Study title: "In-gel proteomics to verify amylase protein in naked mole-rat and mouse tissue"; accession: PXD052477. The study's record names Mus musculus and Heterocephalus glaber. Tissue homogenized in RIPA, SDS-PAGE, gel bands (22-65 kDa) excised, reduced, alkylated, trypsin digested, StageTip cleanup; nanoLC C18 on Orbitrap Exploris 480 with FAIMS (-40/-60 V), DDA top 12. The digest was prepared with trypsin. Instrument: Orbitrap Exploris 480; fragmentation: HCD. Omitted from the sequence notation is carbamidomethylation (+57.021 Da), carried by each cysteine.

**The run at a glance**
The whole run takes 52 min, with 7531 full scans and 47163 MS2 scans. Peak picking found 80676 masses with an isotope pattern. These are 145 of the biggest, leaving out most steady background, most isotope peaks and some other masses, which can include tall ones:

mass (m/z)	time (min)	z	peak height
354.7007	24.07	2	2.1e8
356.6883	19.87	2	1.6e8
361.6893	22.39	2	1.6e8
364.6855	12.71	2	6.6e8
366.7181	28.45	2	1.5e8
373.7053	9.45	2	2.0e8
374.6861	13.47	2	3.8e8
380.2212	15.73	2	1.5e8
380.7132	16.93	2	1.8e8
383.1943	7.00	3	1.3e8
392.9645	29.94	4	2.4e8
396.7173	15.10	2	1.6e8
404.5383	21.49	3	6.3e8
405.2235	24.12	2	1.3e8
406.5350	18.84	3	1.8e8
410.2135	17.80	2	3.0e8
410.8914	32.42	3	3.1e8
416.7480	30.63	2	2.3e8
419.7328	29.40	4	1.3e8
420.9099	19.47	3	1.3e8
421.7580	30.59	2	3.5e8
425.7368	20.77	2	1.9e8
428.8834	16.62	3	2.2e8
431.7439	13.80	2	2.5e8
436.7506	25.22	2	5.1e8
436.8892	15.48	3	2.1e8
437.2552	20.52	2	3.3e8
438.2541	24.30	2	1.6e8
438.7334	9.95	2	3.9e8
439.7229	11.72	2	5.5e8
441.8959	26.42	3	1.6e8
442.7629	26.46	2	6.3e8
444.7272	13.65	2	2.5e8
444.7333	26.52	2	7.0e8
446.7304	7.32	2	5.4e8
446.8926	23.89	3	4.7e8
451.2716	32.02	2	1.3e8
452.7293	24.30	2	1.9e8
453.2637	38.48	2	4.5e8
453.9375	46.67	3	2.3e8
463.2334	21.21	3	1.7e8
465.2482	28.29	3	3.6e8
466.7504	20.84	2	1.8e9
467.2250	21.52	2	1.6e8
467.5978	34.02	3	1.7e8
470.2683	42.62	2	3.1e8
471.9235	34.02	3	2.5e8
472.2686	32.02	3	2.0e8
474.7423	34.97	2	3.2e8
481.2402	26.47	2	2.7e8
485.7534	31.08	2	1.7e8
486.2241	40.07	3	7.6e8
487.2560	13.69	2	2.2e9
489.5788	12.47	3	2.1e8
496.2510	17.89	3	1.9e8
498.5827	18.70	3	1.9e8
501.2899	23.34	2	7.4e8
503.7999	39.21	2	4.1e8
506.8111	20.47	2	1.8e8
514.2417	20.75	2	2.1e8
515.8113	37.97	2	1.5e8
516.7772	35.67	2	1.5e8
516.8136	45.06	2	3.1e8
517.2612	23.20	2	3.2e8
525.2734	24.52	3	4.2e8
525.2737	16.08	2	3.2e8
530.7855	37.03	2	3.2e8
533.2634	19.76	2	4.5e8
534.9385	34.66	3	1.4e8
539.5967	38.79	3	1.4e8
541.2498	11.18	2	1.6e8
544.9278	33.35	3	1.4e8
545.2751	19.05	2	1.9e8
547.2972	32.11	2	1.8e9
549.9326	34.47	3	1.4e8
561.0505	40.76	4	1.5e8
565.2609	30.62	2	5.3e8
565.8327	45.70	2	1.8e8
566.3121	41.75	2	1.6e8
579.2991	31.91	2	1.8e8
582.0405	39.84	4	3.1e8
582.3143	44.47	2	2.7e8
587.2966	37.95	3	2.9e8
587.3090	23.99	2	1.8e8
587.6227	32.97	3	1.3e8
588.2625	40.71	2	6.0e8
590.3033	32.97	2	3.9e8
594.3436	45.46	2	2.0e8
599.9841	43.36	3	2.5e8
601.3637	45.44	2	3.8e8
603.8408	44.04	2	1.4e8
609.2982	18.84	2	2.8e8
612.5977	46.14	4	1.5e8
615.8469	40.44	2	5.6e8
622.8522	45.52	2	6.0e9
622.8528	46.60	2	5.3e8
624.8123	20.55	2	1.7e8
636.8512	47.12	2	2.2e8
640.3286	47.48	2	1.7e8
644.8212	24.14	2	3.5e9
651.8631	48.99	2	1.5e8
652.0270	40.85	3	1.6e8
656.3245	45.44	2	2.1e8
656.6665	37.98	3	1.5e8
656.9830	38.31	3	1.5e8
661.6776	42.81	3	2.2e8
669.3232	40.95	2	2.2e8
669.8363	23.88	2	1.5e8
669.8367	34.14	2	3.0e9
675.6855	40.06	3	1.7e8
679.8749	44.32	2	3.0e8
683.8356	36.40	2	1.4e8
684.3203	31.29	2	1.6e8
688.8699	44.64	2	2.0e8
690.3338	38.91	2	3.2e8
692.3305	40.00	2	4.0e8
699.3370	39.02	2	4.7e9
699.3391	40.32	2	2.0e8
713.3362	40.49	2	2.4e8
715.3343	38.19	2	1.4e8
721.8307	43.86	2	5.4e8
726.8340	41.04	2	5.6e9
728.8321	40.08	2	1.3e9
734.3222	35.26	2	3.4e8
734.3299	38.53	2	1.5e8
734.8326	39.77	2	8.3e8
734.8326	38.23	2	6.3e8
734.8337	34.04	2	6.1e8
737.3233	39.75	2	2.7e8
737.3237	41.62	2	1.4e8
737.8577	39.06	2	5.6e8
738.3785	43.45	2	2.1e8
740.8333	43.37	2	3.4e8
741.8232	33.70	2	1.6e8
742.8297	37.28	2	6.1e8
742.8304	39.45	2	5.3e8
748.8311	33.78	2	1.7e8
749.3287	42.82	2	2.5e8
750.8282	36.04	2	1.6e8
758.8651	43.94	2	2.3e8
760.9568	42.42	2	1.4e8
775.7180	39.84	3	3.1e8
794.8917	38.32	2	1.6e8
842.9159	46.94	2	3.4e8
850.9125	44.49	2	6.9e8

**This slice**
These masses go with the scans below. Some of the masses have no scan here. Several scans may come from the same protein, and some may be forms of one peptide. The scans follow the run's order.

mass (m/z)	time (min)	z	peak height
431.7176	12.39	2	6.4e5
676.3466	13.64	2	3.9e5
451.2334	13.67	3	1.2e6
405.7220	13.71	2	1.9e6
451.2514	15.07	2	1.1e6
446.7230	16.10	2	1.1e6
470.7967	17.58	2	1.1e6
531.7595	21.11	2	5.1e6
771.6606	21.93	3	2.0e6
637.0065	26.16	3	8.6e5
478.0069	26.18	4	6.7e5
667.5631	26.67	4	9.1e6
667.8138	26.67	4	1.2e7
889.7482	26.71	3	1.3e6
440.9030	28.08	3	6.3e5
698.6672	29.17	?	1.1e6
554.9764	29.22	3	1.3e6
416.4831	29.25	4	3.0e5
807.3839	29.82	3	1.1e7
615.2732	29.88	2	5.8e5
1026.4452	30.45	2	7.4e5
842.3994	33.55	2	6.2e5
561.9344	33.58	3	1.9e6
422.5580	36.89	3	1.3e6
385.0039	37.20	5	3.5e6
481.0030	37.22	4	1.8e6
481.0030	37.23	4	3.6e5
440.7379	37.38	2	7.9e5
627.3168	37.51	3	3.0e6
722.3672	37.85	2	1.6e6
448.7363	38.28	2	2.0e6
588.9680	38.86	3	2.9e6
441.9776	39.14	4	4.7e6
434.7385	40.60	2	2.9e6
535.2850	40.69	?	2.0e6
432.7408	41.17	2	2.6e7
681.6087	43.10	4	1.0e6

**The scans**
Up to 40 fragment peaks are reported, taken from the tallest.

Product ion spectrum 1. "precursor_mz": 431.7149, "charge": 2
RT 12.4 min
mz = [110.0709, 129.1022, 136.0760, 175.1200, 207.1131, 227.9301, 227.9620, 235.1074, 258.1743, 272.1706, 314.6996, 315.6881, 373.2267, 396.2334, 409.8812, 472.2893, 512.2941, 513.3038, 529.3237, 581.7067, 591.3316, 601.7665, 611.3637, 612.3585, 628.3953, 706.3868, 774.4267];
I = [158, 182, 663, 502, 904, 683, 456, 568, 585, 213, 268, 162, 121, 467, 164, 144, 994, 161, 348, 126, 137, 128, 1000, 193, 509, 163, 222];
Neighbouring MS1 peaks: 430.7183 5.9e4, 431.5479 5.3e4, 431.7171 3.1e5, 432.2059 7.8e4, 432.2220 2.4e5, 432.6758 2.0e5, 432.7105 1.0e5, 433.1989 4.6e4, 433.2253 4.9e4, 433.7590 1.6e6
Suggested sequence: no confident match

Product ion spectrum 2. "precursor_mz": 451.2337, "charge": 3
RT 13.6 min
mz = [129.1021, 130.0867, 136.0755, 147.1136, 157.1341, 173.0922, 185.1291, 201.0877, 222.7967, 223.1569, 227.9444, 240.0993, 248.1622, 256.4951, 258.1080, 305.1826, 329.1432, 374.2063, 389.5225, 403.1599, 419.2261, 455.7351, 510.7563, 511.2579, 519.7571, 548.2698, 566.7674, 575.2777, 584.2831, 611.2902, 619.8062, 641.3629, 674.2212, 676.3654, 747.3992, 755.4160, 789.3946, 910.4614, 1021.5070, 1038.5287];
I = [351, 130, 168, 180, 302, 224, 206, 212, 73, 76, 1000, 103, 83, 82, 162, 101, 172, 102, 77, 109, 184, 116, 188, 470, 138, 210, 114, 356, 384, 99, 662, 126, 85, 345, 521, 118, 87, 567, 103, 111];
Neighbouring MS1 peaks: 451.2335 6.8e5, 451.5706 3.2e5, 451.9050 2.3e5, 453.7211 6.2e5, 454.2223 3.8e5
Suggested sequence: LAEQYAKENGTK
Confidence: 99%
Other possibilities: none found
Source protein: Ornithine transcarbamylase, mitochondrial (OTC, G5BMQ9, Heterocephalus glaber)
Assignments: 147.1136: y1; 248.1622: y2; 305.1826: y3; 419.2261: y4; 548.2698: y5; 676.3654: y6; 747.3992: y7; 374.2063: y7++; 910.4614: y8; 455.7351: y8++; 1038.5287: y9; 519.7571: y9++; 584.2831: y10++; 619.8062: y11++; 185.1291: b2; 129.1021: y1-H2O; 130.0867: y1-NH3; 1021.5070: y9-NH3; 510.7563: y9-H2O++; 511.2579: y9-NH3++; 575.2777: y10-H2O++; 611.2902: y11-NH3++; 157.1341: a2; 173.0922: AE-CO internal; 201.0877: AE internal; 240.0993: EQ-H2O internal; 258.1080: EQ internal; 136.0755: imm(Y)

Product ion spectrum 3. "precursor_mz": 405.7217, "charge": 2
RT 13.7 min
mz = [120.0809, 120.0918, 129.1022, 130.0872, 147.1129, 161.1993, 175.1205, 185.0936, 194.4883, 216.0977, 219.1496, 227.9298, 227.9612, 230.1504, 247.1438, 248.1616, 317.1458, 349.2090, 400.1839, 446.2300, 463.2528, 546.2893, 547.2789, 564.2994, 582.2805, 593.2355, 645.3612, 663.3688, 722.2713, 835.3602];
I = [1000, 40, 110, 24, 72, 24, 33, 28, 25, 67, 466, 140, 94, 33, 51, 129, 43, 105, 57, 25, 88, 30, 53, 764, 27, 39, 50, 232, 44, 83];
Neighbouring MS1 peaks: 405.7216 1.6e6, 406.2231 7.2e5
Suggested sequence: FVTNTTK
Confidence: 99%
Other possibilities: none found
Source protein: Haloacid dehalogenase-like hydrolase domain-containing protein 2 (GW7_04546, G5C613, Heterocephalus glaber)
Assignments: 147.1129: y1; 248.1616: y2; 349.2090: y3; 463.2528: y4; 564.2994: y5; 663.3688: y6; 247.1438: b2; 129.1022: y1-H2O; 130.0872: y1-NH3; 230.1504: y2-H2O; 446.2300: y4-NH3; 546.2893: y5-H2O; 547.2789: y5-NH3; 645.3612: y6-H2O; 219.1496: a2; 216.0977: TN internal; 317.1458: TNT internal; 120.0809: imm(F)

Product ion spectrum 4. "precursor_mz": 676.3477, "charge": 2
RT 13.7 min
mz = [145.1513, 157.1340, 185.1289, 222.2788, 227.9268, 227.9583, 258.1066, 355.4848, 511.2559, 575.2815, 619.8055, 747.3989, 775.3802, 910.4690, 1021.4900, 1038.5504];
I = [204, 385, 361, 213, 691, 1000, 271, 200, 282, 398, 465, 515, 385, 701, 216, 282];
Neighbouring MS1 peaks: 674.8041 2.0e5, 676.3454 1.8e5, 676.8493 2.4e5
Same neutral mass as scan 2, at another charge and at about the same time. Recurring here: scan 2's b2, y7, y8 and y11++.
Suggested sequence: LAEQYAKENGTK
Confidence: 90%
Other possibilities: none found
Source protein: Ornithine transcarbamylase, mitochondrial (OTC, G5BMQ9, Heterocephalus glaber)
Assignments: 747.3989: y7; 910.4690: y8; 619.8055: y11++; 185.1289: b2; 1021.4900: y9-NH3; 511.2559: y9-NH3++; 575.2815: y10-H2O++; 157.1340: a2; 258.1066: EQ internal

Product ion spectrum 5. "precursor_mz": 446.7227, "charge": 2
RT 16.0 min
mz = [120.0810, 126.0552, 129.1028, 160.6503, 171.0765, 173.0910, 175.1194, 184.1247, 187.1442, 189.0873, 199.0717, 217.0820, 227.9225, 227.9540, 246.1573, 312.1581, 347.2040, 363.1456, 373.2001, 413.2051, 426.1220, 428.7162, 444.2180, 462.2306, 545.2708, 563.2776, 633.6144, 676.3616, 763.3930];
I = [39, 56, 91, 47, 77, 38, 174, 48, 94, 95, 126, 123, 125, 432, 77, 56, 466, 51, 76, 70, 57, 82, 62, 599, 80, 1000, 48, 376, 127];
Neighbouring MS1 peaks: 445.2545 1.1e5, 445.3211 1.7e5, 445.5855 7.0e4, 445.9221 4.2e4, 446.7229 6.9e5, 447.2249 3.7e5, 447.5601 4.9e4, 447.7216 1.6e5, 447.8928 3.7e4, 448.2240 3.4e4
Suggested sequence: ESLTDTAR
Confidence: 99%
Other possibilities: none found
Source protein: Ornithine transcarbamylase, mitochondrial (OTC, G5BMQ9, Heterocephalus glaber)
Assignments: 175.1194: y1; 246.1573: y2; 347.2040: y3; 462.2306: y4; 563.2776: y5; 676.3616: y6; 763.3930: y7; 217.0820: b2; 444.2180: y4-H2O; 545.2708: y5-H2O; 373.2001: y7-H2O++; 199.0717: b2-H2O; 312.1581: b3-H2O; 413.2051: b4-H2O; 189.0873: a2; 173.0910: TA internal

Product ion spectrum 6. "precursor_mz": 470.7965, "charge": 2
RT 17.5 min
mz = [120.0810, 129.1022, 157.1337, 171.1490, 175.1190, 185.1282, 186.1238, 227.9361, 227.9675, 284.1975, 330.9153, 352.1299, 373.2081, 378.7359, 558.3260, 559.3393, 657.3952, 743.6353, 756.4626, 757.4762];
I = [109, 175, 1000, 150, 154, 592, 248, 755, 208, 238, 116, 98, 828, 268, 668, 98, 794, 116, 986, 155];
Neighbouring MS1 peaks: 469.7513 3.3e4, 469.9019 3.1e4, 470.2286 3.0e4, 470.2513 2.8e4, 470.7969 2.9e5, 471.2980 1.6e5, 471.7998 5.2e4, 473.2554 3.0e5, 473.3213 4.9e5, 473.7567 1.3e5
Suggested sequence: AIVVGKPEK
Confidence: 99%
Other possibilities: none found
Source protein: Haloacid dehalogenase-like hydrolase domain-containing protein 2 (GW7_04546, G5C613, Heterocephalus glaber)
Assignments: 373.2081: y3; 558.3260: y5; 657.3952: y6; 756.4626: y7; 378.7359: y7++; 185.1282: b2; 284.1975: b3; 129.1022: y1-H2O; 157.1337: a2; 186.1238: GK internal

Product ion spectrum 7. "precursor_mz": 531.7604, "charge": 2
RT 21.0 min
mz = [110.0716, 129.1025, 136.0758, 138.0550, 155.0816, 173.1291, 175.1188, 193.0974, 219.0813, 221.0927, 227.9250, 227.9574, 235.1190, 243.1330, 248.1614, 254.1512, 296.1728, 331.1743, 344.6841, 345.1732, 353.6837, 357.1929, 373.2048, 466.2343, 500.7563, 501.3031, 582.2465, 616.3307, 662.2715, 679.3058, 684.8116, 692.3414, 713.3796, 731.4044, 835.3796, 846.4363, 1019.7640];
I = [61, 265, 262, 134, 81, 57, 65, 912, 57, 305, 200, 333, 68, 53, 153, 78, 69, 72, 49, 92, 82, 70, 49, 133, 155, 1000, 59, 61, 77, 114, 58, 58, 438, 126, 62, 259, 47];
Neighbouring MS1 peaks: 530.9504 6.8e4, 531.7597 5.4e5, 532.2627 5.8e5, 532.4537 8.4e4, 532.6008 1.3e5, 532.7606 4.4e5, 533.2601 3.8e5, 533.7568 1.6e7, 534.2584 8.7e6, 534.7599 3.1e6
Suggested sequence: GYEPDPGVTK
Confidence: 90%
Other possibilities: none found
Source protein: Ornithine transcarbamylase, mitochondrial (OTC, G5BMQ9, Heterocephalus glaber)
Assignments: 248.1614: y2; 501.3031: y5; 616.3307: y6; 713.3796: y7; 357.1929: y7++; 221.0927: b2; 129.1025: y1-H2O; 193.0974: a2; 155.0816: PG internal; 254.1512: PGV internal; 136.0758: imm(Y)

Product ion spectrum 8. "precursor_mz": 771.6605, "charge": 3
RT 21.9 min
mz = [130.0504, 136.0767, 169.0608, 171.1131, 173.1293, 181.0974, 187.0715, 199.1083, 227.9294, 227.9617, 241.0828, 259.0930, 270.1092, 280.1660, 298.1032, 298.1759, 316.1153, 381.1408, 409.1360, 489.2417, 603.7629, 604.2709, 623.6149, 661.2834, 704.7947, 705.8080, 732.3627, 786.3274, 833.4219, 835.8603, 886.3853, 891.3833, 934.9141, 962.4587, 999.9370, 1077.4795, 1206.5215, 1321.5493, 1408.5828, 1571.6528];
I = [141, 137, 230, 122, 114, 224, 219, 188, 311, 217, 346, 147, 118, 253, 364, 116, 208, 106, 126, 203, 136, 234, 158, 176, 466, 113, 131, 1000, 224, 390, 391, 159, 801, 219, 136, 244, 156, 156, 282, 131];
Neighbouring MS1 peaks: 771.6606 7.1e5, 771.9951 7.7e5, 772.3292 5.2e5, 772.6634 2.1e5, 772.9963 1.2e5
Suggested sequence: EGEEPTVYSDEDETKDENAR
Confidence: 99%
Other possibilities: none found
Source protein: Membrane-associated progesterone receptor component 1 (PGRMC1, A0A0P6JGD8, Heterocephalus glaber)
Assignments: 489.2417: y4; 604.2709: y5; 732.3627: y6; 833.4219: y7; 962.4587: y8; 1077.4795: y9; 1206.5215: y10; 603.7629: y10++; 1321.5493: y11; 661.2834: y11++; 1408.5828: y12; 704.7947: y12++; 1571.6528: y13; 786.3274: y13++; 835.8603: y14++; 886.3853: y15++; 934.9141: y16++; 187.0715: b2; 316.1153: b3; 169.0608: b2-H2O; 298.1032: b3-H2O; 171.1131: PT-CO internal; 181.0974: PT-H2O internal; 199.1083: PT internal; 241.0828: EE-H2O internal; 259.0930: EE internal; 280.1660: PTV-H2O internal; 298.1759: PTV internal; 136.0767: imm(Y)

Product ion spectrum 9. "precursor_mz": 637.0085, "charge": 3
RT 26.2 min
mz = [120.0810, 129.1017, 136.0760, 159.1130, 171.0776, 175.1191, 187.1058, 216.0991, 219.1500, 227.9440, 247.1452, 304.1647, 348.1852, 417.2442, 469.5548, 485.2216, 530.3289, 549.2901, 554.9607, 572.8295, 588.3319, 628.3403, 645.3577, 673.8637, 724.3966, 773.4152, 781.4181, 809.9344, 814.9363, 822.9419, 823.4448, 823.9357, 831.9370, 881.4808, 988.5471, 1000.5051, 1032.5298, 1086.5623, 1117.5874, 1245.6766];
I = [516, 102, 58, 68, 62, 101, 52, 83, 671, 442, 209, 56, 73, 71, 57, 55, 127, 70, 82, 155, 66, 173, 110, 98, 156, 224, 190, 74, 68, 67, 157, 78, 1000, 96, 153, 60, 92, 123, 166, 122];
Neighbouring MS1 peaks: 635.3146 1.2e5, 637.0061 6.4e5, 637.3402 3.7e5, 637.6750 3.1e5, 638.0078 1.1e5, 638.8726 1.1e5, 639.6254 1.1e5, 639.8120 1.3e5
Suggested sequence: FVTNTTKESKQDLLER
Confidence: 99%
Other possibilities: none found
Source protein: Haloacid dehalogenase-like hydrolase domain-containing protein 2 (GW7_04546, G5C613, Heterocephalus glaber)
Assignments: 175.1191: y1; 304.1647: y2; 417.2442: y3; 530.3289: y4; 645.3577: y5; 773.4152: y6; 988.5471: y8; 1117.5874: y9; 1245.6766: y10; 673.8637: y11++; 724.3966: y12++; 781.4181: y13++; 831.9370: y14++; 554.9607: y14+++; 881.4808: y15++; 247.1452: b2; 348.1852: b3; 628.3403: y5-NH3; 822.9419: y14-H2O++; 219.1500: a2; 216.0991: TN internal; 120.0810: imm(F)

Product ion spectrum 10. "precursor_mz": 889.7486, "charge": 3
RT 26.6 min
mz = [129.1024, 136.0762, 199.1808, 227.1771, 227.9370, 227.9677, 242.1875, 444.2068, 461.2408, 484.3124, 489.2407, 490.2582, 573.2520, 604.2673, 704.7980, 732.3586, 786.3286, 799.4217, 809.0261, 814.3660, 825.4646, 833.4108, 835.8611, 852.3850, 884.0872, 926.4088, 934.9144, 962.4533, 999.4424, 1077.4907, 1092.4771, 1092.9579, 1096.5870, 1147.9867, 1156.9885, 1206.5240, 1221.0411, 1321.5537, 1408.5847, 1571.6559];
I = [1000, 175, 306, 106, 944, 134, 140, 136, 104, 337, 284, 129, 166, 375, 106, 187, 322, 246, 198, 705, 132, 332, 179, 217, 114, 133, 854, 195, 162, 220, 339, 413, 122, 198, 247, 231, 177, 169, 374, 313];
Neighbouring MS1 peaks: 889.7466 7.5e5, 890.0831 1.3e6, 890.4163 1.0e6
Compared with scan 8, this peptide measures about 354.26 Da heavier. The peaks in common include scan 8's y10, y11, y12, y12++, y13, y13++, y14++ and y16++.
Suggested sequence: LLKEGEEPTVYSDEDETKDENAR
Confidence: 99%
Other possibilities: none found
Source protein: Membrane-associated progesterone receptor component 1 (PGRMC1, A0A0P6JGD8, Heterocephalus glaber)
Assignments: 489.2407: y4; 604.2673: y5; 732.3586: y6; 833.4108: y7; 962.4533: y8; 1077.4907: y9; 1206.5240: y10; 1321.5537: y11; 1408.5847: y12; 704.7980: y12++; 1571.6559: y13; 786.3286: y13++; 835.8611: y14++; 934.9144: y16++; 999.4424: y17++; 1092.4771: y19++; 1156.9885: y20++; 1221.0411: y21++; 227.1771: b2; 484.3124: b4; 799.4217: b7; 1096.5870: b10; 926.4088: y16-NH3++; 1147.9867: y20-H2O++; 490.2582: b9-H2O++; 199.1808: a2; 884.0872: prec-NH3+++; 242.1875: LK internal; 444.2068: KEGE internal; 461.2408: PTVY internal; 136.0762: imm(Y)

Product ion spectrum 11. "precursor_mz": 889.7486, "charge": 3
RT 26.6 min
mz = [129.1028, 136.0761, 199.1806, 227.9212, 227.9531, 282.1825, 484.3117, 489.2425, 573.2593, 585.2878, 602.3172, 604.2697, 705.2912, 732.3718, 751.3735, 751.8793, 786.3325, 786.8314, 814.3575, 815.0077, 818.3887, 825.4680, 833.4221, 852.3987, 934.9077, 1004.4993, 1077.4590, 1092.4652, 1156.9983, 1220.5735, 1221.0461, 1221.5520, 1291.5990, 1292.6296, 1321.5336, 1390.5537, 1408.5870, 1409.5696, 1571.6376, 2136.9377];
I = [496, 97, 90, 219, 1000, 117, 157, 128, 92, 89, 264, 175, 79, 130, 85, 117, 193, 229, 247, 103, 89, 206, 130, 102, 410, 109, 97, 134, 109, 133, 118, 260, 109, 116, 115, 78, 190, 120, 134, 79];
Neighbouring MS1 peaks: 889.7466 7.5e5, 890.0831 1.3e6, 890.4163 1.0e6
Same precursor as scan 10 and at about the same time. Recurring here: that scan's y11, y12, y13, y13++, y16++, y19++, y20++ and y21++.
Suggested sequence: LLKEGEEPTVYSDEDETKDENAR
Confidence: 99%
Other possibilities: none found
Source protein: Membrane-associated progesterone receptor component 1 (PGRMC1, A0A0P6JGD8, Heterocephalus glaber)
Assignments: 489.2425: y4; 604.2697: y5; 732.3718: y6; 833.4221: y7; 1321.5336: y11; 1408.5870: y12; 1571.6376: y13; 786.3325: y13++; 934.9077: y16++; 1092.4652: y19++; 1156.9983: y20++; 1221.0461: y21++; 814.3575: y21+++; 484.3117: b4; 1390.5537: y12-H2O; 199.1806: a2; 136.0761: imm(Y); 786.8314: y13++ 13C; 1221.5520: y21++ 13C

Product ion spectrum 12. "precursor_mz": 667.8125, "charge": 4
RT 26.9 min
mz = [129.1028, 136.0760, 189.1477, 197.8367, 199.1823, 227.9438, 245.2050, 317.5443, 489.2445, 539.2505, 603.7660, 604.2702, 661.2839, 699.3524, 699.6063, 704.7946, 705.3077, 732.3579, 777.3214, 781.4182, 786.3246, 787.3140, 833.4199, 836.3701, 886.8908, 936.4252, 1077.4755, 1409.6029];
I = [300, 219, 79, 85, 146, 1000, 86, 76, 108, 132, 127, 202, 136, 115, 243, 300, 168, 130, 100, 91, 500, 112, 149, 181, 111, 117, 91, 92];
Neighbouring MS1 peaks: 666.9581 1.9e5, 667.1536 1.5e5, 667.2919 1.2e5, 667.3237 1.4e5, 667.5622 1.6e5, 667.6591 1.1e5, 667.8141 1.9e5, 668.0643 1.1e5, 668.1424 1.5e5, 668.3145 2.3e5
Suggested sequence: LLKEGEEPTVYSDEDETKDENAR selected as M+1
Confidence: 90%
Other possibilities: none found
Source protein: Membrane-associated progesterone receptor component 1 (PGRMC1, A0A0P6JGD8, Heterocephalus glaber)
Assignments: 489.2445: y4; 604.2702: y5; 732.3579: y6; 833.4199: y7; 1077.4755: y9; 539.2505: y9++; 603.7660: y10++; 661.2839: y11++; 704.7946: y12++; 786.3246: y13++; 777.3214: y13-H2O++; 781.4182: b7-H2O; 199.1823: a2; 136.0760: imm(Y)

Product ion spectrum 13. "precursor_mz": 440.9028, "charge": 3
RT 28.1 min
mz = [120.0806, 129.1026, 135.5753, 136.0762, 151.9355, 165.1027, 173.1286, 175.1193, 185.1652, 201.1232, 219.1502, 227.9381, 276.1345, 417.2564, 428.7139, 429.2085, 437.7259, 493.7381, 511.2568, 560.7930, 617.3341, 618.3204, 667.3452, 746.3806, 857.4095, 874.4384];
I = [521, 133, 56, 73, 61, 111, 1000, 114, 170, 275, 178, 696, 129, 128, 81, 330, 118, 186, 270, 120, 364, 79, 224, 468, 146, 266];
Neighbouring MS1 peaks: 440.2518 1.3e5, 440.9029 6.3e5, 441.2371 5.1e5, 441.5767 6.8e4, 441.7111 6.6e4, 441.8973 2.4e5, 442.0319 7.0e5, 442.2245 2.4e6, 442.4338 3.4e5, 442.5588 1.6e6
Suggested sequence: SLVFQEAENRK
Confidence: 99%
Other possibilities: none found
Source protein: Ornithine transcarbamylase, mitochondrial (OTC, G5BMQ9, Heterocephalus glaber)
Assignments: 417.2564: y3; 617.3341: y5; 746.3806: y6; 874.4384: y7; 437.7259: y7++; 511.2568: y8++; 560.7930: y9++; 201.1232: b2; 129.1026: y1-H2O; 857.4095: y7-NH3; 428.7139: y7-H2O++; 429.2085: y7-NH3++; 173.1286: a2; 276.1345: FQ internal; 120.0806: imm(F)

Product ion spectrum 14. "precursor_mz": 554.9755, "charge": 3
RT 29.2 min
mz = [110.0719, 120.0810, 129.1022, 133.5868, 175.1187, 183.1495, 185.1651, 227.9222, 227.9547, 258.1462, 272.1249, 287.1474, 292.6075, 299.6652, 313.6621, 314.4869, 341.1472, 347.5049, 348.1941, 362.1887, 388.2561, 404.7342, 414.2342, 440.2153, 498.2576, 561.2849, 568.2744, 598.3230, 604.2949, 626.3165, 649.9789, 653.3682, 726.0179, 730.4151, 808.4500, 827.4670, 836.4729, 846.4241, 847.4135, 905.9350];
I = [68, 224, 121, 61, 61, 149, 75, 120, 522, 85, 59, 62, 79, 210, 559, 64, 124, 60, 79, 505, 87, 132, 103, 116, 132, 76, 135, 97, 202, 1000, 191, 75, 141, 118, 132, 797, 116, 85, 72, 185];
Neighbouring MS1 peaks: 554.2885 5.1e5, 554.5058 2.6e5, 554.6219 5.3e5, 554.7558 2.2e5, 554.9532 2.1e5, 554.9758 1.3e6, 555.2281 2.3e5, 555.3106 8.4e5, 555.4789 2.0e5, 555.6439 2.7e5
Suggested sequence: FRHGQPLPNEVQLK
Confidence: 90%
Other possibilities: none found
Source protein: Ornithine transcarbamylase, mitochondrial (OTC, G5BMQ9, Heterocephalus glaber)
Assignments: 388.2561: y3; 730.4151: y6; 827.4670: y7; 414.2342: y7++; 498.2576: b4; 626.3165: b5; 313.6621: b5++; 362.1887: b6++; 129.1022: y1-H2O; 287.1474: b2-NH3; 598.3230: a5; 341.1472: PNE internal; 440.2153: PNEV internal; 568.2744: PNEVQ internal; 110.0719: imm(H); 120.0810: imm(F)

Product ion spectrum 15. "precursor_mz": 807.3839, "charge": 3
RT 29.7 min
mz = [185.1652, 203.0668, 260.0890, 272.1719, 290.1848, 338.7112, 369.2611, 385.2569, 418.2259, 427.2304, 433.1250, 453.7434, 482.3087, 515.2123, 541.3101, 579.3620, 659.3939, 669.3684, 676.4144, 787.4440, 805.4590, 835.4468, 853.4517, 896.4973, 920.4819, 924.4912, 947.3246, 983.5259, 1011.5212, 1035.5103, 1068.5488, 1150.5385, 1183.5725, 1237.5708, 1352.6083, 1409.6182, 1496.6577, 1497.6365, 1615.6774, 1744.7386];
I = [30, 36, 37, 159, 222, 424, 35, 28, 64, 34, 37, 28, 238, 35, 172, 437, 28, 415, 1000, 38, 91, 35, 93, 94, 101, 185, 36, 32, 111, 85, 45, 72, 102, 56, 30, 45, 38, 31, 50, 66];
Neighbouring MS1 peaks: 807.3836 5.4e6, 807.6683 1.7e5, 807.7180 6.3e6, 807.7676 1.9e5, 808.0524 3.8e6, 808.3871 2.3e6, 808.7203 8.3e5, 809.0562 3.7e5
Suggested sequence: IVRGDQPSASGDSDDDEPPPLPR
Confidence: 99%
Other possibilities: none found
Source protein: Membrane-associated progesterone receptor component 1 (PGRMC1, A0A0P6JGD8, Heterocephalus glaber)
Assignments: 272.1719: y2; 385.2569: y3; 482.3087: y4; 579.3620: y5; 290.1848: y5++; 676.4144: y6; 338.7112: y6++; 805.4590: y7; 920.4819: y8; 1035.5103: y9; 1150.5385: y10; 1237.5708: y11; 1352.6083: y12; 1409.6182: y13; 1496.6577: y14; 369.2611: b3; 541.3101: b5; 669.3684: b6; 853.4517: b8; 427.2304: b8++; 924.4912: b9; 1011.5212: b10; 1068.5488: b11; 1183.5725: b12; 1615.6774: b16; 1744.7386: b17; 659.3939: y6-NH3; 787.4440: y7-H2O; 835.4468: b8-H2O; 418.2259: b8-H2O++; 453.7434: b9-H2O++; 185.1652: a2; 896.4973: a9; 983.5259: a10; 203.0668: DS internal; 260.0890: SGD internal; 515.2123: PSASGD internal

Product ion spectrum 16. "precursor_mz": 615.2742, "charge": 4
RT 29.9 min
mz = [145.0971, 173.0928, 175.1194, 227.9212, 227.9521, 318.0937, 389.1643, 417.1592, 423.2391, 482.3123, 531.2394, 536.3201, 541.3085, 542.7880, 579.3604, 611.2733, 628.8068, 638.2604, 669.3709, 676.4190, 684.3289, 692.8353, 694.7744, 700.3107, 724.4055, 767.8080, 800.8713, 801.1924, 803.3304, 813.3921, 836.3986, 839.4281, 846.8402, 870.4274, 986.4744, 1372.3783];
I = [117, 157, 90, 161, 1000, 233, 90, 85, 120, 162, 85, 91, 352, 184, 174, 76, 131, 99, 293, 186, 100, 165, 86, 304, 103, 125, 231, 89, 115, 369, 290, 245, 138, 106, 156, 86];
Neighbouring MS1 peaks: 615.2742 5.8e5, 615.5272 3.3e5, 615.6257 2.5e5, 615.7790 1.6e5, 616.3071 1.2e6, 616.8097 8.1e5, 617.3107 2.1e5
Suggested sequence: IVRGDQPSASGDSDDDEPPPLPR plus a calcium ion in place of two protons (+37.947 Da), site not determined
Confidence: 40%
Other possibilities: none found
Source protein: Membrane-associated progesterone receptor component 1 (PGRMC1, A0A0P6JGD8, Heterocephalus glaber), if the peptide is right
Assignments: 175.1194: y1; 482.3123: y4; 579.3604: y5; 676.4190: y6; 638.2604: y11++; 767.8080: y14++; 803.3304: y15++; 846.8402: y16++; 541.3085: b5; 669.3709: b6

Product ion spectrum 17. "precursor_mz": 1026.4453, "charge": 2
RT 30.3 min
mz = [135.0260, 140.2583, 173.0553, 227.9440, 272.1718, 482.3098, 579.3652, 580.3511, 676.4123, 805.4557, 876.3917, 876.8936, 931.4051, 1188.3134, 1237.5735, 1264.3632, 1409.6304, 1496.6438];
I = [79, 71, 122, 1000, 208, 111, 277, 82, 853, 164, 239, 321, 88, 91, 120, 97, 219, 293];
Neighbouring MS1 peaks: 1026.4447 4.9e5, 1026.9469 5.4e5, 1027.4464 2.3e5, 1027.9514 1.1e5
Against scan 15, the neutral mass is about 368.25 Da lighter. Shared peaks include scan 15's y2, y4, y5, y6, y7, y11, y13 and y14. Moved by the same mass: scan 15's b5 to 173.0553 (b2 here).
Suggested sequence: GDQPSASGDSDDDEPPPLPR
Confidence: 99%
Other possibilities: none found
Source protein: Membrane-associated progesterone receptor component 1 (PGRMC1, A0A0P6JGD8, Heterocephalus glaber)
Assignments: 272.1718: y2; 482.3098: y4; 579.3652: y5; 676.4123: y6; 805.4557: y7; 1237.5735: y11; 1409.6304: y13; 1496.6438: y14; 876.3917: y17++; 173.0553: b2; 931.4051: y18-H2O++; 876.8936: y17++ 13C

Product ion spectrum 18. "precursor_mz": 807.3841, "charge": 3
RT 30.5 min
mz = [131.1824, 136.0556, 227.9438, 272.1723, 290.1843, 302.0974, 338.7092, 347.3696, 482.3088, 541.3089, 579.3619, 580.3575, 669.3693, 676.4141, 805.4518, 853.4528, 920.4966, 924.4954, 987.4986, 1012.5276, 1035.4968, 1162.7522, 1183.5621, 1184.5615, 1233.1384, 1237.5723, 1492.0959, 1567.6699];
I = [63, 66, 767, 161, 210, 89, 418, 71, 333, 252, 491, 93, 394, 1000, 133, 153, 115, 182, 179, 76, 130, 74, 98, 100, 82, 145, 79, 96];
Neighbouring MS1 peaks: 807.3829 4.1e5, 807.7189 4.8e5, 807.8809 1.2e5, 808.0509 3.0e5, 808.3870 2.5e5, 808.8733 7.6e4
The same precursor as scan 15. The peaks in common include that scan's y4, y5, y5++, y6, y6++, y7, y9 and y11.
Suggested sequence: IVRGDQPSASGDSDDDEPPPLPR
Confidence: 99%
Other possibilities: none found
Source protein: Membrane-associated progesterone receptor component 1 (PGRMC1, A0A0P6JGD8, Heterocephalus glaber)
Assignments: 272.1723: y2; 482.3088: y4; 579.3619: y5; 290.1843: y5++; 676.4141: y6; 338.7092: y6++; 805.4518: y7; 1035.4968: y9; 1237.5723: y11; 1567.6699: y15; 541.3089: b5; 669.3693: b6; 853.4528: b8; 924.4954: b9; 1183.5621: b12; 1184.5615: b12 13C

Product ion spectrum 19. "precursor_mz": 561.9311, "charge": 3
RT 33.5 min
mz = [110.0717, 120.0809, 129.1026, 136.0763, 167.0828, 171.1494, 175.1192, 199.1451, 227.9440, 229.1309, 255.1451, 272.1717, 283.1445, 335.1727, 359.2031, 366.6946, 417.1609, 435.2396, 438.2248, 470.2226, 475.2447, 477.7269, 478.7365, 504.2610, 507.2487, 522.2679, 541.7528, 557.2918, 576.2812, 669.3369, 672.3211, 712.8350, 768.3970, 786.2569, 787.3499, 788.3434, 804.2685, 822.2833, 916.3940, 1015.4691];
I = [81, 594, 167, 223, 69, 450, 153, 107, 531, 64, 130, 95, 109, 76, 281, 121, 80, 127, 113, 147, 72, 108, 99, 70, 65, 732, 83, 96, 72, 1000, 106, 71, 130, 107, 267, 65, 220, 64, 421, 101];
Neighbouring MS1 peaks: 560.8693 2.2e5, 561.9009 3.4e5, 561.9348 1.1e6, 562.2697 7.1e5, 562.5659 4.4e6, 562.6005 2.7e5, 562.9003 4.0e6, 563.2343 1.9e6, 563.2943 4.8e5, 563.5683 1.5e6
Suggested sequence: KAEEVDDEVFYSPR
Confidence: 90%
Other possibilities: none found
Source protein: Ornithine transcarbamylase, mitochondrial (OTC, G5BMQ9, Heterocephalus glaber)
Assignments: 175.1192: y1; 272.1717: y2; 359.2031: y3; 522.2679: y4; 669.3369: y5; 335.1727: y5++; 768.3970: y6; 557.2918: b5; 672.3211: b6; 787.3499: b7; 916.3940: b8; 1015.4691: b9; 255.1451: y2-NH3; 504.2610: y4-H2O; 120.0809: imm(F); 136.0763: imm(Y)

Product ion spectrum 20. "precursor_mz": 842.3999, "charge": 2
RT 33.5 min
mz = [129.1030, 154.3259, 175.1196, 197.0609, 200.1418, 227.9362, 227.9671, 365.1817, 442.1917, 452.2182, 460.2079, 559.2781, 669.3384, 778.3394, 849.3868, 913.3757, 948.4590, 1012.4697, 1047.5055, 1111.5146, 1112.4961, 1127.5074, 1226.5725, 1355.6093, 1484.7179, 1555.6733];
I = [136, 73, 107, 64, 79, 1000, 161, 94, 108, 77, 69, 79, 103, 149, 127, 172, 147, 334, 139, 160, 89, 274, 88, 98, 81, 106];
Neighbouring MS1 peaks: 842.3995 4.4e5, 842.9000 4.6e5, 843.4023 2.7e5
Suggested sequence: KAEEVDDEVFYSPR
Confidence: 99%
Other possibilities: none found
Source protein: Ornithine transcarbamylase, mitochondrial (OTC, G5BMQ9, Heterocephalus glaber)
Assignments: 175.1196: y1; 669.3384: y5; 1012.4697: y8; 1127.5074: y9; 1226.5725: y10; 1355.6093: y11; 1555.6733: y13; 778.3394: y13++; 200.1418: b2

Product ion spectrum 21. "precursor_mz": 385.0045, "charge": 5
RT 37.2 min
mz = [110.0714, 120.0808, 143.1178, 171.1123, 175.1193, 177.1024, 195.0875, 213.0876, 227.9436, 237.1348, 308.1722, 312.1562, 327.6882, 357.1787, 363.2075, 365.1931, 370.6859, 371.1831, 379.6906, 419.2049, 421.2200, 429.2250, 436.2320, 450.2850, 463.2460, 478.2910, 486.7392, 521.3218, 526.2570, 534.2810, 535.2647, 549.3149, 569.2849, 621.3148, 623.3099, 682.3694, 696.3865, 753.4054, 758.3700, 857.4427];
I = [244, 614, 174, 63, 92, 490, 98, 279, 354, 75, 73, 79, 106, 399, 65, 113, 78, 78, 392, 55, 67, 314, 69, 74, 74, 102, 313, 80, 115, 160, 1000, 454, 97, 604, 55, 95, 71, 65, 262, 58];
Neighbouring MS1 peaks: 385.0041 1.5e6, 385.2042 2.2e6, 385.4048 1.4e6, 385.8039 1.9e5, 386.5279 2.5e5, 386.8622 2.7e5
Suggested sequence: GFGHIGIAVPDVHSACKR
Confidence: 99%
Other possibilities: none found
Source protein: Lactoylglutathione lyase (Glo1, G5B9F4, Heterocephalus glaber)
Assignments: 175.1193: y1; 463.2460: y3; 534.2810: y4; 621.3148: y5; 758.3700: y6; 379.6906: y6++; 857.4427: y7; 429.2250: y7++; 486.7392: y8++; 535.2647: y9++; 357.1787: y9+++; 569.2849: b6; 682.3694: b7; 753.4054: b8; 370.6859: y6-H2O++; 526.2570: y9-H2O++; 177.1024: a2; 143.1178: IG-CO internal; 171.1123: IG internal; 195.0875: GH internal; 213.0876: PD internal; 237.1348: VH internal; 308.1722: GHI internal; 312.1562: VPD internal; 365.1931: GHIG internal; 110.0714: imm(H); 120.0808: imm(F)

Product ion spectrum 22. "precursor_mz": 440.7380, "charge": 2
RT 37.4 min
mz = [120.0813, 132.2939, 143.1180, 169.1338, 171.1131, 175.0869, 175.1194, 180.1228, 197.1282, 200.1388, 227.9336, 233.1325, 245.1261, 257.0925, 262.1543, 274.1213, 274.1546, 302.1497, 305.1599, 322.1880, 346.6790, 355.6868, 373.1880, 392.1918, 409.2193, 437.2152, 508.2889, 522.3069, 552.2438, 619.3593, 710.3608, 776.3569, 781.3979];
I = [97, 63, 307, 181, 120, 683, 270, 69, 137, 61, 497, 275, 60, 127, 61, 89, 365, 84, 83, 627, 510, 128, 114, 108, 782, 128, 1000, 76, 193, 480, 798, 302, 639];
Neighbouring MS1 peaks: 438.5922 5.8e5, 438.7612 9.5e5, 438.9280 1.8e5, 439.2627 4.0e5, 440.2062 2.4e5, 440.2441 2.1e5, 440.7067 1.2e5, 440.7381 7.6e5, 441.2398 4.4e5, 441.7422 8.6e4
Suggested sequence: VAW[+15.9949]VFSR
Confidence: 90%
Other possibilities: none found
Source protein: Lactoylglutathione lyase (Glo1, G5B9F4, Heterocephalus glaber)
Assignments: 175.1194: y1; 262.1543: y2; 409.2193: y3; 508.2889: y4; 710.3608: y5; 355.6868: y5++; 781.3979: y6; 171.1131: b2; 373.1880: b3; 245.1261: y2-NH3; 392.1918: y3-NH3; 346.6790: y5-H2O++; 143.1180: a2; 274.1213: AW[+15.9949] internal; 274.1546: W[+15.9949]V-CO internal; 302.1497: W[+15.9949]V internal; 120.0813: imm(F)

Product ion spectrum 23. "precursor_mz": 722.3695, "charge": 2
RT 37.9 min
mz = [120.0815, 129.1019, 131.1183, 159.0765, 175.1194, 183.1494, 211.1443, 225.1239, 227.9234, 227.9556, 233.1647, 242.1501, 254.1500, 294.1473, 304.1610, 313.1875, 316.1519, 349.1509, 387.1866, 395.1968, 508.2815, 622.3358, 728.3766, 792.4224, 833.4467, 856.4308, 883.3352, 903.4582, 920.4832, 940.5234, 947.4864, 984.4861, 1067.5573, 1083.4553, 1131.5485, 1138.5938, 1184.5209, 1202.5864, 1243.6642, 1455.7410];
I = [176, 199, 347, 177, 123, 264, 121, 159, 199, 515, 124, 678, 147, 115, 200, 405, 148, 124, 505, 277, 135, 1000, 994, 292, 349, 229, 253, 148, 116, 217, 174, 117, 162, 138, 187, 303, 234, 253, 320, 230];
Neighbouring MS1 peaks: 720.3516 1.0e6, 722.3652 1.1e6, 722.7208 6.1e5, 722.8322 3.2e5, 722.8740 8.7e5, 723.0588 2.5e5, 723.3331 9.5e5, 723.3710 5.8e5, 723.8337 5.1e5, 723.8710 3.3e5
Suggested sequence: LQAFQGYQITM[+15.9949]K
Confidence: 99%
Other possibilities: none found
Source protein: Ornithine transcarbamylase, mitochondrial (OTC, G5BMQ9, Heterocephalus glaber)
Assignments: 294.1473: y2; 395.1968: y3; 508.2815: y4; 856.4308: y7; 984.4861: y8; 1131.5485: y9; 1202.5864: y10; 242.1501: b2; 313.1875: b3; 129.1019: y1-H2O; 792.4224: y7-CH4SO; 920.4832: y8-CH4SO; 1067.5573: y9-CH4SO; 1138.5938: y10-CH4SO; 225.1239: b2-NH3; 349.1509: QGY internal; 120.0815: imm(F)

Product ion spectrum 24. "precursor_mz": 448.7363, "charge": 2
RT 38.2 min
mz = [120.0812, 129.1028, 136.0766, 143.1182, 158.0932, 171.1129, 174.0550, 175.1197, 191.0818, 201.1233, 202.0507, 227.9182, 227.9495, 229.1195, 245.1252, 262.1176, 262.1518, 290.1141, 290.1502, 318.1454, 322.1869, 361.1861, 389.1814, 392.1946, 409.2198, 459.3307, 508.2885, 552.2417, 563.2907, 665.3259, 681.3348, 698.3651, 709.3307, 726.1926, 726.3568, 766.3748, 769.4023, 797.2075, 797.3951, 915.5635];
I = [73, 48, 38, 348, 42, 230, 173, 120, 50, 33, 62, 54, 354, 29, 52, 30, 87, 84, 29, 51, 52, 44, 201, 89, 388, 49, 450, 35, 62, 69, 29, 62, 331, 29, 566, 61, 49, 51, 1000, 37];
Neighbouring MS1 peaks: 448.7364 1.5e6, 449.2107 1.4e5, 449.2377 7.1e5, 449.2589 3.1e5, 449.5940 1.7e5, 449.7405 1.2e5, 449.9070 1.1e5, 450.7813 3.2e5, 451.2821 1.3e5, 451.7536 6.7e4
Relative to scan 22, this peptide measures about 16.00 Da heavier. Shared peaks include scan 22's b2, y1, y2, y3 and y4. Shifted by that mass: scan 22's b3 to 389.1814, y5 to 726.3568, y6 to 797.3951.
Suggested sequence: VAW[+31.9898]VFSR
Confidence: 90%
Other possibilities: none found
Source protein: Lactoylglutathione lyase (Glo1, G5B9F4, Heterocephalus glaber)
Assignments: 175.1197: y1; 262.1518: y2; 409.2198: y3; 508.2885: y4; 726.3568: y5; 797.3951: y6; 171.1129: b2; 389.1814: b3; 158.0932: y1-NH3; 245.1252: y2-NH3; 392.1946: y3-NH3; 709.3307: y5-NH3; 143.1182: a2; 361.1861: a3; 262.1176: AW[+31.9898]-CO internal; 290.1141: AW[+31.9898] internal; 290.1502: W[+31.9898]V-CO internal; 318.1454: W[+31.9898]V internal; 552.2417: W[+31.9898]VFS internal; 120.0812: imm(F)

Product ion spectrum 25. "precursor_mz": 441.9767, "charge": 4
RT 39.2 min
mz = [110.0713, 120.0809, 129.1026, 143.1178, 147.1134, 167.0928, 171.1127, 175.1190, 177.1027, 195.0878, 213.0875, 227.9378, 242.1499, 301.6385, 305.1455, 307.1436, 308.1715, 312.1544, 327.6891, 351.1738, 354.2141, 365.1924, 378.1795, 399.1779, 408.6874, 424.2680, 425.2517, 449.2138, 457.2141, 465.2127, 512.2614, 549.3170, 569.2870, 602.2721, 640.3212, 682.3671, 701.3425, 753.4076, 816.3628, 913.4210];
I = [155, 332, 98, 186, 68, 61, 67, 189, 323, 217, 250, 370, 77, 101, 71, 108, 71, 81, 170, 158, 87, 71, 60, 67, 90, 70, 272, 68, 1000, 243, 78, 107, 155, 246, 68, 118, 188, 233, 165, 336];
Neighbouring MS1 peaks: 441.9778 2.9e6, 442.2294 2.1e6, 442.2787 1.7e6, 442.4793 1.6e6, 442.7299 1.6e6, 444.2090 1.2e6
Against scan 21, this peptide measures about 156.11 Da lighter. Recurring here: that scan's b6, b7 and b8. Shifted by that mass, divided by the ion's charge: scan 21's y3 to 307.1436 (y2 here), y4 to 378.1795 (y3 here), y5 to 465.2127 (y4 here), y6 to 602.2721 (y5 here), y6++ to 301.6385 (y5++ here).
Suggested sequence: GFGHIGIAVPDVHSACK
Confidence: 99%
Other possibilities: none found
Source protein: Lactoylglutathione lyase (Glo1, G5B9F4, Heterocephalus glaber)
Assignments: 147.1134: y1; 307.1436: y2; 378.1795: y3; 465.2127: y4; 602.2721: y5; 301.6385: y5++; 701.3425: y6; 351.1738: y6++; 816.3628: y7; 408.6874: y7++; 913.4210: y8; 457.2141: y8++; 305.1455: y8+++; 399.1779: b4; 512.2614: b5; 569.2870: b6; 682.3671: b7; 753.4076: b8; 129.1026: y1-H2O; 177.1027: a2; 143.1178: IG-CO internal; 167.0928: GH-CO internal; 171.1127: IG internal; 195.0878: GH internal; 213.0875: PD internal; 242.1499: GIA internal; 308.1715: GHI internal; 312.1544: VPD internal; 365.1924: GHIG internal; 449.2138: PDVH internal; 110.0713: imm(H); 120.0809: imm(F)

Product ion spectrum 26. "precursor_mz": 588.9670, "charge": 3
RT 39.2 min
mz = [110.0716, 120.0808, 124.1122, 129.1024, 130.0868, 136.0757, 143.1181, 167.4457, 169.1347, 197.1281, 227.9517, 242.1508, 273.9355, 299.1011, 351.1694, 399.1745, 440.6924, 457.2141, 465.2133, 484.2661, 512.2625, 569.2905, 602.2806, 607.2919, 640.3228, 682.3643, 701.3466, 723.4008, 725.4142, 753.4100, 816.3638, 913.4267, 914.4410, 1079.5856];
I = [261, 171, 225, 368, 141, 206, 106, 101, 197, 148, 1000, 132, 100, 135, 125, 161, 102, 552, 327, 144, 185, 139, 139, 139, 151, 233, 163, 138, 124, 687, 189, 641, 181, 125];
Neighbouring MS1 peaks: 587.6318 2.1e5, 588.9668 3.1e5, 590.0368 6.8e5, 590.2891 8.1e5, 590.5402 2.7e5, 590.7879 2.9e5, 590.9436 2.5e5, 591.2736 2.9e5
The same neutral mass as scan 25, in a different charge state and at about the same time. The peaks in common include scan 25's b8, y4, y5, y6, y6++, y7, y8 and y8++.
Suggested sequence: GFGHIGIAVPDVHSACK
Confidence: 99%
Other possibilities: none found
Source protein: Lactoylglutathione lyase (Glo1, G5B9F4, Heterocephalus glaber)
Assignments: 465.2133: y4; 602.2806: y5; 701.3466: y6; 351.1694: y6++; 816.3638: y7; 913.4267: y8; 457.2141: y8++; 399.1745: b4; 512.2625: b5; 569.2905: b6; 682.3643: b7; 753.4100: b8; 129.1024: y1-H2O; 130.0868: y1-NH3; 484.2661: a5; 725.4142: a8; 169.1347: VP-CO internal; 197.1281: VP internal; 242.1508: GIA internal; 110.0716: imm(H); 120.0808: imm(F)

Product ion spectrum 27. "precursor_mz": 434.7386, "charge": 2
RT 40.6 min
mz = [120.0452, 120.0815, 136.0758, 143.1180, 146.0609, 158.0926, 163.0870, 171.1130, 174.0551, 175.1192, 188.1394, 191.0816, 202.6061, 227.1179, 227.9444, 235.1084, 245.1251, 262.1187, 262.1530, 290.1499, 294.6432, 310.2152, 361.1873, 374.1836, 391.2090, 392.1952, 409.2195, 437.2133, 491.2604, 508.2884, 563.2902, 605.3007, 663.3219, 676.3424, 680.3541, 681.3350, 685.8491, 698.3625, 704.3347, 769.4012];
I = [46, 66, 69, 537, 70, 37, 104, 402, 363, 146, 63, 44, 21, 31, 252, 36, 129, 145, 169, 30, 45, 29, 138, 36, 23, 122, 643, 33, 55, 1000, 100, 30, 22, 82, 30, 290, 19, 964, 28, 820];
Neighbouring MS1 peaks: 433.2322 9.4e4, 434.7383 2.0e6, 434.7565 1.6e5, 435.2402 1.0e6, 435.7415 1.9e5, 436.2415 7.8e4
Against scan 22, the neutral mass is about 12.00 Da lighter. The peaks in common include scan 22's b2, y1, y2, y3 and y4. Moved by the same mass: that scan's b3 to 361.1873, y5 to 698.3625, y6 to 769.4012.
Suggested sequence: VAW[+3.9949]VFSR
Confidence: 90%
Other possibilities: none found
Source protein: Lactoylglutathione lyase (Glo1, G5B9F4, Heterocephalus glaber)
Assignments: 175.1192: y1; 262.1530: y2; 409.2195: y3; 508.2884: y4; 698.3625: y5; 769.4012: y6; 171.1130: b2; 361.1873: b3; 158.0926: y1-NH3; 245.1251: y2-NH3; 391.2090: y3-H2O; 392.1952: y3-NH3; 491.2604: y4-NH3; 680.3541: y5-H2O; 681.3350: y5-NH3; 676.3424: b6-H2O; 143.1180: a2; 235.1084: FS internal; 262.1187: AW[+3.9949] internal; 290.1499: W[+3.9949]V internal; 120.0815: imm(F)

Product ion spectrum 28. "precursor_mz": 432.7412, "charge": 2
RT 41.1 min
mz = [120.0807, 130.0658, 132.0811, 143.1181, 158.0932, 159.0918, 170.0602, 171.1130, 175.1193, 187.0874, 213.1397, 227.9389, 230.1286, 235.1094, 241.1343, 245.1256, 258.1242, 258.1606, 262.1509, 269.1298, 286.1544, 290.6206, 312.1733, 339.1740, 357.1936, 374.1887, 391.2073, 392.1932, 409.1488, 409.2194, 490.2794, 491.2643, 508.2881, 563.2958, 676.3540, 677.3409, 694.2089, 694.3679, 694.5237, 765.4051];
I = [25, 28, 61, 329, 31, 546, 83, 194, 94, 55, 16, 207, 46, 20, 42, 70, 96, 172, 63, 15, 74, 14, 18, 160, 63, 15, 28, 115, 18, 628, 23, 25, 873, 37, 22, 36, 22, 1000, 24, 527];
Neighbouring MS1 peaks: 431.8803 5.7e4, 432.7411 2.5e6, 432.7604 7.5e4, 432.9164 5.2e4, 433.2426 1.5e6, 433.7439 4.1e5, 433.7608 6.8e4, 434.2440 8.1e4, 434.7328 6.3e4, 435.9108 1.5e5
Relative to scan 27, this peptide measures about 3.99 Da lighter. Recurring here: scan 27's b2, y1, y2, y3 and y4. Moved by the same mass: scan 27's b3 to 357.1936, y5 to 694.3679, y6 to 765.4051.
Suggested sequence: VAWVFSR
Confidence: 99%
Other possibilities: none found
Source protein: Lactoylglutathione lyase (Glo1, G5B9F4, Heterocephalus glaber)
Assignments: 175.1193: y1; 262.1509: y2; 409.2194: y3; 508.2881: y4; 694.3679: y5; 765.4051: y6; 171.1130: b2; 357.1936: b3; 158.0932: y1-NH3; 245.1256: y2-NH3; 391.2073: y3-H2O; 392.1932: y3-NH3; 490.2794: y4-H2O; 491.2643: y4-NH3; 676.3540: y5-H2O; 677.3409: y5-NH3; 339.1740: y5-NH3++; 143.1181: a2; 230.1286: AW-CO internal; 235.1094: FS internal; 258.1242: AW internal; 258.1606: WV-CO internal; 286.1544: WV internal; 120.0807: imm(F); 159.0918: imm(W)

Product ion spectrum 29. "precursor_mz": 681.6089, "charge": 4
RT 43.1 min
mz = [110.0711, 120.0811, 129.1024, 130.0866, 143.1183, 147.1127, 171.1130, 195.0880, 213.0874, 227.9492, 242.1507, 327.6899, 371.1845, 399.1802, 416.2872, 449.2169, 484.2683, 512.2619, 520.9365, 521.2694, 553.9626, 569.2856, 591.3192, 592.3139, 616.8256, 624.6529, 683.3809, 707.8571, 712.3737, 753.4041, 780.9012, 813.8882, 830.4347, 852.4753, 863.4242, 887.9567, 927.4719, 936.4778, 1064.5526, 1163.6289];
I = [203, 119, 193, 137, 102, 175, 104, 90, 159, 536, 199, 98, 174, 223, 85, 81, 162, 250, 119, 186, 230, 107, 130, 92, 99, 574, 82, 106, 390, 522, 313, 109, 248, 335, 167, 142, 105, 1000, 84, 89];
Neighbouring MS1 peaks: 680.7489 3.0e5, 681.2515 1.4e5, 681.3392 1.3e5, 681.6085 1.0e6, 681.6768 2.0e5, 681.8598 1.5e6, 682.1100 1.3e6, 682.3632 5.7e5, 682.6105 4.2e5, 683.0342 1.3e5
Against scan 21, this peptide measures about 802.42 Da heavier. The peaks in common include scan 21's b6 and b8. Moved by the same mass, divided by the ion's charge: that scan's y6++ to 780.9012 (y13++ here), y7++ to 830.4347 (y14++ here), y8++ to 887.9567 (y15++ here), y9++ to 936.4778 (y16++ here), y9+++ to 624.6529 (y16+++ here).
Suggested sequence: GFGHIGIAVPDVHSACKRFEELGVK
Confidence: 90%
Other possibilities: none found
Source protein: Lactoylglutathione lyase (Glo1, G5B9F4, Heterocephalus glaber)
Assignments: 147.1127: y1; 416.2872: y4; 712.3737: y12++; 780.9012: y13++; 520.9365: y13+++; 830.4347: y14++; 553.9626: y14+++; 887.9567: y15++; 936.4778: y16++; 624.6529: y16+++; 399.1802: b4; 512.2619: b5; 569.2856: b6; 753.4041: b8; 852.4753: b9; 1064.5526: b11; 1163.6289: b12; 129.1024: y1-H2O; 130.0866: y1-NH3; 927.4719: y16-H2O++; 371.1845: a4; 484.2683: a5; 143.1183: IG-CO internal; 171.1130: IG internal; 195.0880: GH internal; 213.0874: PD internal; 242.1507: GIA internal; 449.2169: PDVH internal; 110.0711: imm(H); 120.0811: imm(F); 521.2694: y13+++ 13C

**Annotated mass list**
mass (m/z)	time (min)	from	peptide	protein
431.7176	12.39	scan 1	unknown	-
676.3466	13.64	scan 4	LAEQYAKENGTK	OTC
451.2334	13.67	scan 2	LAEQYAKENGTK	OTC
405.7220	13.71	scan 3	FVTNTTK	Haloacid dehalogenase-like hydrolase domain-containing protein 2 (G5C613)
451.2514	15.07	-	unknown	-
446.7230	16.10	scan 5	ESLTDTAR	OTC
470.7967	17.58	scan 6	AIVVGKPEK	Haloacid dehalogenase-like hydrolase domain-containing protein 2 (G5C613)
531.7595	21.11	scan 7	GYEPDPGVTK	OTC
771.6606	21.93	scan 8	EGEEPTVYSDEDETKDENAR	PGRMC1
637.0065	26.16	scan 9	FVTNTTKESKQDLLER	Haloacid dehalogenase-like hydrolase domain-containing protein 2 (G5C613)
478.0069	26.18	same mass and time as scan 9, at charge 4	FVTNTTKESKQDLLER	Haloacid dehalogenase-like hydrolase domain-containing protein 2 (G5C613)
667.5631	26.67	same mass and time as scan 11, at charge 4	LLKEGEEPTVYSDEDETKDENAR	PGRMC1
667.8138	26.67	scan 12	LLKEGEEPTVYSDEDETKDENAR selected as M+1	PGRMC1
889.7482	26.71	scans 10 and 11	LLKEGEEPTVYSDEDETKDENAR	PGRMC1
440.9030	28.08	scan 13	SLVFQEAENRK	OTC
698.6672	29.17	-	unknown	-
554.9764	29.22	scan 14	FRHGQPLPNEVQLK	OTC
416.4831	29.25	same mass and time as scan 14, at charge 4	FRHGQPLPNEVQLK	OTC
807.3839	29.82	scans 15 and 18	IVRGDQPSASGDSDDDEPPPLPR	PGRMC1
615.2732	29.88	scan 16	IVRGDQPSASGDSDDDEPPPLPR plus a calcium ion in place of two protons (+37.947 Da), site not determined (only a guess)	PGRMC1, if the peptide is right
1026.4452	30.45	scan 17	GDQPSASGDSDDDEPPPLPR	PGRMC1
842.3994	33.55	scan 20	KAEEVDDEVFYSPR	OTC
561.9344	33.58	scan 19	KAEEVDDEVFYSPR	OTC
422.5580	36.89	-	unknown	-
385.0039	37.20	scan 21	GFGHIGIAVPDVHSACKR	Glo1
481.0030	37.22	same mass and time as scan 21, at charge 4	GFGHIGIAVPDVHSACKR	Glo1
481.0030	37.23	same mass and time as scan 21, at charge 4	GFGHIGIAVPDVHSACKR	Glo1
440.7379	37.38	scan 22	VAW[+15.9949]VFSR	Glo1
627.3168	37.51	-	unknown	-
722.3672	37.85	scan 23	LQAFQGYQITM[+15.9949]K	OTC
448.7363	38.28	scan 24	VAW[+31.9898]VFSR	Glo1
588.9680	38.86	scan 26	GFGHIGIAVPDVHSACK	Glo1
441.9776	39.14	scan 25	GFGHIGIAVPDVHSACK	Glo1
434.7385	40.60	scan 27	VAW[+3.9949]VFSR	Glo1
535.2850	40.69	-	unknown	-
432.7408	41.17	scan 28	VAWVFSR	Glo1
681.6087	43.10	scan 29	GFGHIGIAVPDVHSACKRFEELGVK	Glo1

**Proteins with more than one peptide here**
- Scans 2, 4, 5, 7, 13, 14, 19, 20 and 23: 7 peptides of Ornithine transcarbamylase, mitochondrial (OTC, G5BMQ9, Heterocephalus glaber). These scans cover residues 25-38, 122-129, 222-243, 278-289 and 307-331 of its 354 residues.
- Scans 3, 6 and 9: 3 peptides of Haloacid dehalogenase-like hydrolase domain-containing protein 2 (GW7_04546, G5C613, Heterocephalus glaber). These scans cover residues 58-73 and 188-196 of its 273 residues.
- Scans 8, 10, 11, 12, 15, 17 and 18: 4 peptides of Membrane-associated progesterone receptor component 1 (PGRMC1, A0A0P6JGD8, Heterocephalus glaber). These scans cover residues 45-67 and 170-192 of its 195 residues. Scan 16 may belong here too.
- Scans 21, 22, 24, 25, 26, 27, 28 and 29: 4 peptides of Lactoylglutathione lyase (Glo1, G5B9F4, Heterocephalus glaber). These scans cover residues 89-95 and 124-148 of its 184 residues.